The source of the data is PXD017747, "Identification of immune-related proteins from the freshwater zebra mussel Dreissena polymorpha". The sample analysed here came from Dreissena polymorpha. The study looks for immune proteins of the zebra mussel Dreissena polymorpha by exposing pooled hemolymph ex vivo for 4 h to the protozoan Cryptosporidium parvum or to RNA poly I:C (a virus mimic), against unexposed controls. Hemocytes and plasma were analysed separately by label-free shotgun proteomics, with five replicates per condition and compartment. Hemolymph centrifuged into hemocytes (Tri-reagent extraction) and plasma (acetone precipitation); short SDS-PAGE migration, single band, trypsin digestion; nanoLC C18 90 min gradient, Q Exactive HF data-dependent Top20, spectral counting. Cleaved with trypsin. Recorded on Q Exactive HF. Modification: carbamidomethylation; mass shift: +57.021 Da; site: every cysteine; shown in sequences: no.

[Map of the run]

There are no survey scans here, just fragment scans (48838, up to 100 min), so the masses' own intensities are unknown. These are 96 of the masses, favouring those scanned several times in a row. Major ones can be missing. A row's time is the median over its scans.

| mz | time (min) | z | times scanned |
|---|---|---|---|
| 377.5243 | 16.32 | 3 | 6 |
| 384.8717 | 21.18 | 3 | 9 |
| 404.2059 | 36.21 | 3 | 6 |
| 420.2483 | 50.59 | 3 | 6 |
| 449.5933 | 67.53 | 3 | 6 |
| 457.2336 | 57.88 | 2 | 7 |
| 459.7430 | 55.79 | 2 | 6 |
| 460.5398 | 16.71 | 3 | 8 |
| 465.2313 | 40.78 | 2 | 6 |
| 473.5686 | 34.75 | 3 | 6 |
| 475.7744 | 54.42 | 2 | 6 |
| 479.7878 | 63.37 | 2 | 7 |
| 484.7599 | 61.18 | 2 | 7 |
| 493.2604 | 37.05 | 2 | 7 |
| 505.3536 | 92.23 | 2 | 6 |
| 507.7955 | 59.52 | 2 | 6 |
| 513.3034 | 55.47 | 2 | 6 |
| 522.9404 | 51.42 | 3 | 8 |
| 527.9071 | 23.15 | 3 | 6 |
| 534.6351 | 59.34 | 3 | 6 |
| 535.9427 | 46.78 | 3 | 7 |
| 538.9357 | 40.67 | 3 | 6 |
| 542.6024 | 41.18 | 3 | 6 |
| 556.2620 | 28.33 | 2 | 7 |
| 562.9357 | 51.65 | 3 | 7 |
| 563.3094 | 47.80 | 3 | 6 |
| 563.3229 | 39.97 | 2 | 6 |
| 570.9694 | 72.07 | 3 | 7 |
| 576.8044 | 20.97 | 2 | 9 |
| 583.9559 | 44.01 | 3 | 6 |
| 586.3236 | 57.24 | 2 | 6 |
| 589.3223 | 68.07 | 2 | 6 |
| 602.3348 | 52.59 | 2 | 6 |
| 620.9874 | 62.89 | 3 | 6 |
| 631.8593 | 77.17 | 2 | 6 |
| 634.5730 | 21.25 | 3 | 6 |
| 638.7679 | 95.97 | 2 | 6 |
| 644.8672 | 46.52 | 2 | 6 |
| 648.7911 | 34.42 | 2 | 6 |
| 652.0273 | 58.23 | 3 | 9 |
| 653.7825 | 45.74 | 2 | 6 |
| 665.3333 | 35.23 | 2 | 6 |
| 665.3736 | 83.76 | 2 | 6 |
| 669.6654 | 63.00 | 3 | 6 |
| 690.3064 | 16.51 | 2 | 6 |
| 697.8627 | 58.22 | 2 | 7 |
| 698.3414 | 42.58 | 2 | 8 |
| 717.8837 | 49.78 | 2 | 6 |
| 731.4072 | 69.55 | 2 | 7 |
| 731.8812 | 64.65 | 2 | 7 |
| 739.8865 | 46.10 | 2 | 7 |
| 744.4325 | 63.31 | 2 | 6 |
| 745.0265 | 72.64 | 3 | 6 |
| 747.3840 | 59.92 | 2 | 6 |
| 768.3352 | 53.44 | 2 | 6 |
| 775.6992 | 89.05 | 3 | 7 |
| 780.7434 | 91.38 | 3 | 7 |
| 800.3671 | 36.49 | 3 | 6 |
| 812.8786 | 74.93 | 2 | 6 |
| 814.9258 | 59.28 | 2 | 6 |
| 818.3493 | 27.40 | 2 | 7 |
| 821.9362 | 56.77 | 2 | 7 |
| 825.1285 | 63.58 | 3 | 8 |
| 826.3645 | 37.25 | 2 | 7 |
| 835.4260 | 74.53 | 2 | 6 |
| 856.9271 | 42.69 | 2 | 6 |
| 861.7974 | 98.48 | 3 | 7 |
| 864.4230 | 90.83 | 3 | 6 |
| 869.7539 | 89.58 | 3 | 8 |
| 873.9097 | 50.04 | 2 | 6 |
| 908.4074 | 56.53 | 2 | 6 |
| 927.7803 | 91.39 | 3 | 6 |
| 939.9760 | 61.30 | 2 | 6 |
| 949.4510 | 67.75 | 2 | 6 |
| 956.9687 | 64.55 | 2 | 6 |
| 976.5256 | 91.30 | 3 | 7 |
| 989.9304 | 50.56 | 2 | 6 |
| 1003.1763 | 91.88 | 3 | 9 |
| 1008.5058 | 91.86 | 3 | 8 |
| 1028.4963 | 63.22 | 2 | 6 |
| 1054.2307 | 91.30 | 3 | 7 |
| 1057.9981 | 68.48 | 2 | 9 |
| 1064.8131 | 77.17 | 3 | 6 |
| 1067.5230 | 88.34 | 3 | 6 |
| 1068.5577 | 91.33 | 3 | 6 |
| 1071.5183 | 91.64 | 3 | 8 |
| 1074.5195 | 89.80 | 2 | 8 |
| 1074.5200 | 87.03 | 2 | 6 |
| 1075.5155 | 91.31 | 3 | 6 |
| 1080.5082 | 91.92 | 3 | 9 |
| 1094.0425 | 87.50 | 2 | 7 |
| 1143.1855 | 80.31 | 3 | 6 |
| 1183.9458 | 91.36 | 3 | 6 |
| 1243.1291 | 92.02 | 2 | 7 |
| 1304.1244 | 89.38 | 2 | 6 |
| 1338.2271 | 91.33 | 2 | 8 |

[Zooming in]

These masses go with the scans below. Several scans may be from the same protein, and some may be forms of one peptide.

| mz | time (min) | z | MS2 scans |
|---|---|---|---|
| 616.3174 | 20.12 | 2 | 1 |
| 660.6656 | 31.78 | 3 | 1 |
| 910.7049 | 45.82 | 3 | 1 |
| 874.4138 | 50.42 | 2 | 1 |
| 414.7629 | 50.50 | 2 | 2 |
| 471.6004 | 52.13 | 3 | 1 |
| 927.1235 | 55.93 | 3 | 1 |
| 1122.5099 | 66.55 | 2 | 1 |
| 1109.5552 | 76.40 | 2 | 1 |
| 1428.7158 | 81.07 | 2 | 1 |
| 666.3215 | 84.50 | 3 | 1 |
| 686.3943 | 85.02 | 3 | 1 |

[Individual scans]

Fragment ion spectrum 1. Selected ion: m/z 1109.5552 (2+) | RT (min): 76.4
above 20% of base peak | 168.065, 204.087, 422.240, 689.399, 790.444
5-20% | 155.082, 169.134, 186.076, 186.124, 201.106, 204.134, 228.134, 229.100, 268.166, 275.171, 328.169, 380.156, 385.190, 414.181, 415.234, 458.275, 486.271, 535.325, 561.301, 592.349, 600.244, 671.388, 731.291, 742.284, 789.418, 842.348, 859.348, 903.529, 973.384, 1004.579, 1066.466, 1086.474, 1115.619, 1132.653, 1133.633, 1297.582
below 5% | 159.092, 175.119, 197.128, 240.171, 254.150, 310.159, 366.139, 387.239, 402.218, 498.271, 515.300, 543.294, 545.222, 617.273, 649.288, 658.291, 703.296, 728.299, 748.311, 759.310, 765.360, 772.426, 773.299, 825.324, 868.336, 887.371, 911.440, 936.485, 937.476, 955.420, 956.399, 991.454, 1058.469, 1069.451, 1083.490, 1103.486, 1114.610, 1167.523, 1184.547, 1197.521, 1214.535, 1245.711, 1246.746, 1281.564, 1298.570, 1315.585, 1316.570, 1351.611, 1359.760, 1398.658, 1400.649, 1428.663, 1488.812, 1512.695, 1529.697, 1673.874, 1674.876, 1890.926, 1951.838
Explained peaks: y2 = 204.134; y3 = 275.171; y4 = 422.240; y5 = 535.325; y6 = 592.349; y7 = 689.399; y8 = 790.444; y9 = 903.529; y10 = 1004.579; y11 = 1132.653; y12 = 1245.711; y13 = 1359.760; y16 = 1673.874; y18 = 1890.926; b2 = 229.100; b3 = 328.169; b4 = 385.190; b5 = 545.222; b7 = 731.291; b8 = 859.348; b9 = 973.384; b10 = 1086.474; b11 = 1214.535; b12 = 1315.585; b13 = 1428.663; b14 = 1529.697; y2-H2O = 186.124; y8-H2O = 772.426; y11-H2O = 1114.610; y11-NH3 = 1115.619; y13-H2O++ = 671.388; y18-NH3++ = 937.476; b3-H2O = 310.159; b10-NH3 = 1069.451; b11-NH3 = 1197.521; b12-H2O = 1297.582; b12-NH3 = 1298.570; b14-NH3 = 1512.695; a2 = 201.106; a7 = 703.296; PG internal = 155.082; PV-CO internal = 169.134; PV internal = 197.128; NI internal = 228.134; PVG internal = 254.150; PGL internal = 268.166; PVGC internal = 414.181; PGLF internal = 415.234; PGLFA internal = 486.271; PGLFAG internal = 543.294; PVGCGE internal = 600.244; y16 iso1 = 1674.876
Peptide call: MPVGCGEQNIQTLTPGLFAGK (prob. 0.98)
From: Alpha-macroglobulin-like TED domain-containing protein (DPMN_178347, A0A9D4IMI4)

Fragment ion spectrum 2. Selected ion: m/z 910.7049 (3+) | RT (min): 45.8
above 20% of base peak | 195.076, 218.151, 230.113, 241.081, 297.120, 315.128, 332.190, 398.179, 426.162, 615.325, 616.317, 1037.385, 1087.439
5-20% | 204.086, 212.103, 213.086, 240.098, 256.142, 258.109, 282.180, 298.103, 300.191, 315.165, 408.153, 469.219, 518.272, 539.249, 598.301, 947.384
Explained peaks: no ion series assigned
Peptide call: no confident match

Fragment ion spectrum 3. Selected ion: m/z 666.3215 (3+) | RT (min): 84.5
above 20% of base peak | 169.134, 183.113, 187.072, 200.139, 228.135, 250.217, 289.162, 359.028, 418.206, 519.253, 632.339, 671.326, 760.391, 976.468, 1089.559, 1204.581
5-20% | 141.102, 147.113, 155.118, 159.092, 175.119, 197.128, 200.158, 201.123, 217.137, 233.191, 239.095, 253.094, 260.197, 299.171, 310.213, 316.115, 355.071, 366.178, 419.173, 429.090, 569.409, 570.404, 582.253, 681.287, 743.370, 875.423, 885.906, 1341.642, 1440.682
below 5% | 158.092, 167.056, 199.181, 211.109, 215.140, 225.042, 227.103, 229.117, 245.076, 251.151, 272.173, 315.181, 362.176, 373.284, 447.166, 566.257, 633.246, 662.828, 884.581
Explained peaks: y1 = 175.119; y3 = 289.162; y4 = 418.206; y5 = 519.253; y6 = 632.339; y7 = 760.391; y8 = 875.423; y9 = 976.468; y10 = 1089.559; y11 = 1204.581; y12 = 1341.642; y12++ = 671.326; b2 = 228.135; b3 = 299.171; y1-NH3 = 158.092; y7-NH3 = 743.370; b2-NH3 = 211.109; a2 = 200.139; AD internal = 187.072; LT-H2O internal = 197.128; DL-CO internal = 201.123; LT internal = 215.140; DL internal = 229.117; DE internal = 245.076; IH internal = 251.151; HD internal = 253.094; ADE internal = 316.115; IHD internal = 366.178
Peptide call: NLADEIHDLTDQLTEGGR (prob. 0.99)
From: Myosin tail domain-containing protein (DPMN_036197, A0A9D4MAI0)

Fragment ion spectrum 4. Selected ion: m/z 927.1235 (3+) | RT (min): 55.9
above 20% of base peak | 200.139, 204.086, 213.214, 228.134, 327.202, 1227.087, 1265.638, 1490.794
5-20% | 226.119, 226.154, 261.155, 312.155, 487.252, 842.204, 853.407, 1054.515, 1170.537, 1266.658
Explained peaks: no ion series assigned
Peptide call: unidentified

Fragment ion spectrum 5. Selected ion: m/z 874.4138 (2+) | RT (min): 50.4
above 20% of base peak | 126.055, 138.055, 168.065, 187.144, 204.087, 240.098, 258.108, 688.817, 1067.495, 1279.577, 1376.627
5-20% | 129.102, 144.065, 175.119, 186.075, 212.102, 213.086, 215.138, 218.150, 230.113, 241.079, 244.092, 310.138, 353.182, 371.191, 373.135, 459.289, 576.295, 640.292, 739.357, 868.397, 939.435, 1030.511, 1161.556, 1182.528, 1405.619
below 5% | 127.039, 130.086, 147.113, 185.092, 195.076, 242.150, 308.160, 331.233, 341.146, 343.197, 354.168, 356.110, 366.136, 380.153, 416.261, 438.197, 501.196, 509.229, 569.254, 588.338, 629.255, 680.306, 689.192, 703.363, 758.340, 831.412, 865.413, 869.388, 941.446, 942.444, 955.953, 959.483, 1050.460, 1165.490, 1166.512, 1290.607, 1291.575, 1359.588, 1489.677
Explained peaks: y1 = 147.113; y2 = 218.150; y3 = 331.233; y4 = 459.289; y5 = 588.338; y6 = 703.363; y7 = 831.412; y8 = 959.483; y9 = 1030.511; y10 = 1161.556; y11 = 1290.607; y12 = 1405.619; b2 = 215.138; b3 = 343.197; y1-H2O = 129.102; y1-NH3 = 130.086; y8-NH3 = 942.444; y13-H2O++ = 758.340; b5-H2O = 569.254; a2 = 187.144; precursor-H2O++ = 865.413
Peptide call: TLQDEMAQQDEQIAK (prob. 0.90)
From: Myosin tail domain-containing protein (DPMN_036197, A0A9D4MAI0)
Likely also present: QELPPDQAEYCIQR (2+), giving y1 = 175.119; b2 = 258.108; b3 = 371.191; y3 = 416.261; y4 = 576.295; y5 = 739.357; y6 = 868.397; y7 = 939.435; y8 = 1067.495; y10 = 1279.577; y11 = 1376.627

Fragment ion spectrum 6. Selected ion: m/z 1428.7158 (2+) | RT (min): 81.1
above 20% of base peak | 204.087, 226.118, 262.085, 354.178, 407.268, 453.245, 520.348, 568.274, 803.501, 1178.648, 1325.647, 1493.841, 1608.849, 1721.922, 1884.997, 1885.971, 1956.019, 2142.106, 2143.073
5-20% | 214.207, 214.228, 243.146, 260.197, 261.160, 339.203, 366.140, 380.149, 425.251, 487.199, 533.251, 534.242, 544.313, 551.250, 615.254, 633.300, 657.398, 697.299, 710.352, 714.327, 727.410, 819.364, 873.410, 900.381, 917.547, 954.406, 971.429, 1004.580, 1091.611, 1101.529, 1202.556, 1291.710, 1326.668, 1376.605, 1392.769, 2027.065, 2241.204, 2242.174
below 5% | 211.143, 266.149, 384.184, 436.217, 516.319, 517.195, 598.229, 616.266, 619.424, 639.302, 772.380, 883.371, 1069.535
Explained peaks: no ion series assigned
Peptide call: unassigned

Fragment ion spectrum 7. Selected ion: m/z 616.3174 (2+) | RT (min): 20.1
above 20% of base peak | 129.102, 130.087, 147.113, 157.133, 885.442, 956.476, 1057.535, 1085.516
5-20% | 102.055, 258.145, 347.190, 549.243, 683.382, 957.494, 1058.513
Explained peaks: y1 = 147.113; y3 = 347.190; y5 = 549.243; b6 = 683.382; b8 = 885.442; b9 = 956.476; b10 = 1085.516; y1-H2O = 129.102; y1-NH3 = 130.087; y2-H2O = 258.145; a2 = 157.133; imm. E = 102.055
Peptide call: AINRLDSDAEK (prob. 0.90)
From: Alpha-macroglobulin-like TED domain-containing protein (DPMN_178347, A0A9D4IMI4)

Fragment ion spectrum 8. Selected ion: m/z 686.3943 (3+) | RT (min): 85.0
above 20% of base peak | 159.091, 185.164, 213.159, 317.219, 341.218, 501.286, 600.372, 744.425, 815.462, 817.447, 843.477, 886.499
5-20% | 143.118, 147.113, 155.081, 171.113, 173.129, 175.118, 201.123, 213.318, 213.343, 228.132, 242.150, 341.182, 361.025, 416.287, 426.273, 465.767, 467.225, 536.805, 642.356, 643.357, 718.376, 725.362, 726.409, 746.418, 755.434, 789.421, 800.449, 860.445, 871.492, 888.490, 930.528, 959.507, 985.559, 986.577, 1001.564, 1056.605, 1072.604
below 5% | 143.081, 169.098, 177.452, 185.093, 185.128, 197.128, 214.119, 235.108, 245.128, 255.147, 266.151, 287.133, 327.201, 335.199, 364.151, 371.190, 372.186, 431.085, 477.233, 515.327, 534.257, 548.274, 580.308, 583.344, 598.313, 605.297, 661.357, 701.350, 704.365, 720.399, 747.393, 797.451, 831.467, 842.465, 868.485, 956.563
Explained peaks: y1 = 147.113; y3 = 317.219; y4 = 416.287; y6 = 600.372; y8 = 744.425; y9 = 815.462; y10 = 886.499; y11 = 985.559; y12 = 1056.605; b2 = 213.159; b3 = 341.218; b5 = 583.344; b7 = 817.447; b8 = 930.528; b9 = 1001.564; b10 = 1072.604; y7-H2O++ = 335.199; y8-H2O = 726.409; y9-H2O = 797.451; y10-H2O = 868.485; a2 = 185.164; AA internal = 143.081; AV-CO internal = 143.118; AV internal = 171.113; SP internal = 185.093; AL internal = 185.128; VQ internal = 228.132; YA internal = 235.108; QI internal = 242.150; AAGS internal = 287.133; ALAA internal = 327.201; PSVG internal = 341.182; EYA internal = 364.151; QIE internal = 371.190; IEYA internal = 477.233; QIEY internal = 534.257
Peptide call: LVQIEYALAAVAAGSPSVGIK (prob. 0.99)
From: Proteasome subunit alpha type (DPMN_075789, A0A9D3YL62)

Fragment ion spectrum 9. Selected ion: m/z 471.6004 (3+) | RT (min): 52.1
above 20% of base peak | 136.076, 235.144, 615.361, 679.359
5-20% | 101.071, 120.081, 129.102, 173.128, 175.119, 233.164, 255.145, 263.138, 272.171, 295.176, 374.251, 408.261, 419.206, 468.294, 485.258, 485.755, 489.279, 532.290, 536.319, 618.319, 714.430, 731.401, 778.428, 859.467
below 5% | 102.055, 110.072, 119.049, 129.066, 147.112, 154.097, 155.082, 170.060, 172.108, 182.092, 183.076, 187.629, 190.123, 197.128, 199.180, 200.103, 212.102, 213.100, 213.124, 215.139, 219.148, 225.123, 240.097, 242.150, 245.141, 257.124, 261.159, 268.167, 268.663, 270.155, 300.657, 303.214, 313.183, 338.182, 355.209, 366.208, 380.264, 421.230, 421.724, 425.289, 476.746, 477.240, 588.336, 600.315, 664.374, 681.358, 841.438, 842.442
Explained peaks: y1 = 175.119; y2 = 303.214; y3 = 374.251; y3++ = 187.629; y4 = 489.279; y4++ = 245.141; y5 = 618.319; y6 = 731.401; y6++ = 366.208; y7 = 859.467; b2 = 200.103; b3 = 313.183; y5-H2O = 600.315; y5-H2O++ = 300.657; y7-NH3 = 842.442; y7-H2O++ = 421.230; y7-NH3++ = 421.724; y8-H2O++ = 485.258; y8-NH3++ = 485.755; b2-H2O = 182.092; b2-NH3 = 183.076; b3-H2O = 295.176; b4-H2O = 408.261; b5-H2O = 536.319; b6-H2O = 664.374; a1 = 101.071; a2 = 172.108; imm. E = 102.055
Peptide call: QALLQQLEDAKR (prob. 0.99)
From: Myosin tail domain-containing protein (DPMN_036197, A0A9D4MAI0)

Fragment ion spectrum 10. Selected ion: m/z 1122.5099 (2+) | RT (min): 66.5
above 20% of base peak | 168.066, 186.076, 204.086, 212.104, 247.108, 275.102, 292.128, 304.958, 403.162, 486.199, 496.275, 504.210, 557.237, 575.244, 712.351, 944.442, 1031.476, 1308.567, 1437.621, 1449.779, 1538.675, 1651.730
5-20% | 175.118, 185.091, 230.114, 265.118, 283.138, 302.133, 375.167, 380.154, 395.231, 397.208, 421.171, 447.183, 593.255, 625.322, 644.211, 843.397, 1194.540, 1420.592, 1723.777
Explained peaks: y3 = 395.231; y4 = 496.275; y5 = 625.322; y6 = 712.351; y7 = 843.397; y8 = 944.442; y9 = 1031.476; y10 = 1194.540; y11 = 1308.567; y12 = 1437.621; y13 = 1538.675; y14 = 1651.730; b3 = 421.171; b5 = 593.255; y12-NH3 = 1420.592; b2-H2O = 275.102; b3-H2O = 403.162; b4-H2O = 504.210; b5-H2O = 575.244; a2 = 265.118; QT-H2O internal = 212.104; QT internal = 230.114; YQ internal = 292.128
Peptide call: EYQTAITENYSTMSETTFK (prob. 0.99)
From: F-actin-capping protein subunit alpha (DPMN_121042, A0A9D4GM09)

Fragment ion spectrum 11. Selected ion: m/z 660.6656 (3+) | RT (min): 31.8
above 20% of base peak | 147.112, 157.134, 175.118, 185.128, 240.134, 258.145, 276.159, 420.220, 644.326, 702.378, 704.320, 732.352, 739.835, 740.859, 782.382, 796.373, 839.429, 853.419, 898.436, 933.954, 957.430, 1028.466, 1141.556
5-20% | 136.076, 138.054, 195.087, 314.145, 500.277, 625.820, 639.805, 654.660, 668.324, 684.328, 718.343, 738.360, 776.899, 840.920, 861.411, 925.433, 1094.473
Explained peaks: y1 = 147.112; y2 = 276.159; y6 = 702.378; y7 = 839.429; y7++ = 420.220; y14++ = 840.920; y15++ = 898.436; y16++ = 933.954; b2 = 185.128; b10 = 1141.556; b11++ = 639.805; b12++ = 668.324; b13++ = 732.352; b14++ = 796.373; y2-H2O = 258.145; y4-NH3 = 500.277; y16-NH3++ = 925.433; a2 = 157.134; precursor-H2O+++ = 654.660; HG internal = 195.087; GQQ internal = 314.145
Peptide call: LADELRAEQDHGQQIEK (prob. 0.99)
From: Myosin tail domain-containing protein (DPMN_036197, A0A9D4MAI0)

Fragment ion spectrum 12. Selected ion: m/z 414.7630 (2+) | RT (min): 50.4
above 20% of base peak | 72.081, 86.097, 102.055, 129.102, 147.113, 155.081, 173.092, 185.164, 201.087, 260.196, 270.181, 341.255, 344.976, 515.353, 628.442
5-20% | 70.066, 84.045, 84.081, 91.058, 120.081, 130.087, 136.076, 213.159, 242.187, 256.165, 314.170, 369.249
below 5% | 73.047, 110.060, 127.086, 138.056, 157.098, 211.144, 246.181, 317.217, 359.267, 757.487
Explained peaks: y1 = 147.113; y2 = 260.196; y3 = 359.267; y5 = 515.353; y6 = 628.442; y7 = 757.487; b2 = 201.087; b3 = 314.170; y1-H2O = 129.102; y1-NH3 = 130.087; y2-H2O = 242.187; y3-H2O = 341.255; a2 = 173.092; VG internal = 157.098; LV-CO internal = 185.164; LV internal = 213.159; VGV internal = 256.165; LVG internal = 270.181; LVGV internal = 369.249; imm. V = 72.081; imm. E-H2O = 84.045; imm. K-NH3 = 84.081; imm. L/I = 86.097; imm. E = 102.055
Peptide call: AELVGVLK (prob. 0.99)
From: F-actin-capping protein subunit alpha (DPMN_121042, A0A9D4GM09)

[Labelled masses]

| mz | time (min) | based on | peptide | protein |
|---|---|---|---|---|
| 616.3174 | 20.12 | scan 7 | AINRLDSDAEK | Alpha-macroglobulin-like TED domain-containing protein (A0A9D4IMI4) |
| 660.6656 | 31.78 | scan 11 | LADELRAEQDHGQQIEK | Myosin tail domain-containing protein (A0A9D4MAI0) |
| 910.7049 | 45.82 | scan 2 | not assigned | - |
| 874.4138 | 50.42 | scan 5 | TLQDEMAQQDEQIAK | Myosin tail domain-containing protein (A0A9D4MAI0) |
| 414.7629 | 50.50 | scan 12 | AELVGVLK | F-actin-capping protein subunit alpha (A0A9D4GM09) |
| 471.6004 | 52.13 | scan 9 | QALLQQLEDAKR | Myosin tail domain-containing protein (A0A9D4MAI0) |
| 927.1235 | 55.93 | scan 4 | not assigned | - |
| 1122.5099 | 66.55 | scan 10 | EYQTAITENYSTMSETTFK | F-actin-capping protein subunit alpha (A0A9D4GM09) |
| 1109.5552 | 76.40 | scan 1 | MPVGCGEQNIQTLTPGLFAGK | Alpha-macroglobulin-like TED domain-containing protein (A0A9D4IMI4) |
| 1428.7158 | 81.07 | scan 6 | not assigned | - |
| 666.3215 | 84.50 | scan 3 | NLADEIHDLTDQLTEGGR | Myosin tail domain-containing protein (A0A9D4MAI0) |
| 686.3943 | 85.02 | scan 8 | LVQIEYALAAVAAGSPSVGIK | Proteasome subunit alpha type (A0A9D3YL62) |

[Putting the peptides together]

- Scans 1 and 7: 2 peptides of Alpha-macroglobulin-like TED domain-containing protein (DPMN_178347, A0A9D4IMI4). These scans cover residues 15-35 and 39-49 of its 69 residues.
- Scans 3, 5, 9 and 11: 4 peptides of Myosin tail domain-containing protein (DPMN_036197, A0A9D4MAI0). These scans cover residues 181-195, 510-521, 708-725 and 969-985 of its 1180 residues.
- Scans 10 and 12: 2 peptides of F-actin-capping protein subunit alpha (DPMN_121042, A0A9D4GM09). These scans cover residues 185-192 and 237-255 of its 288 residues.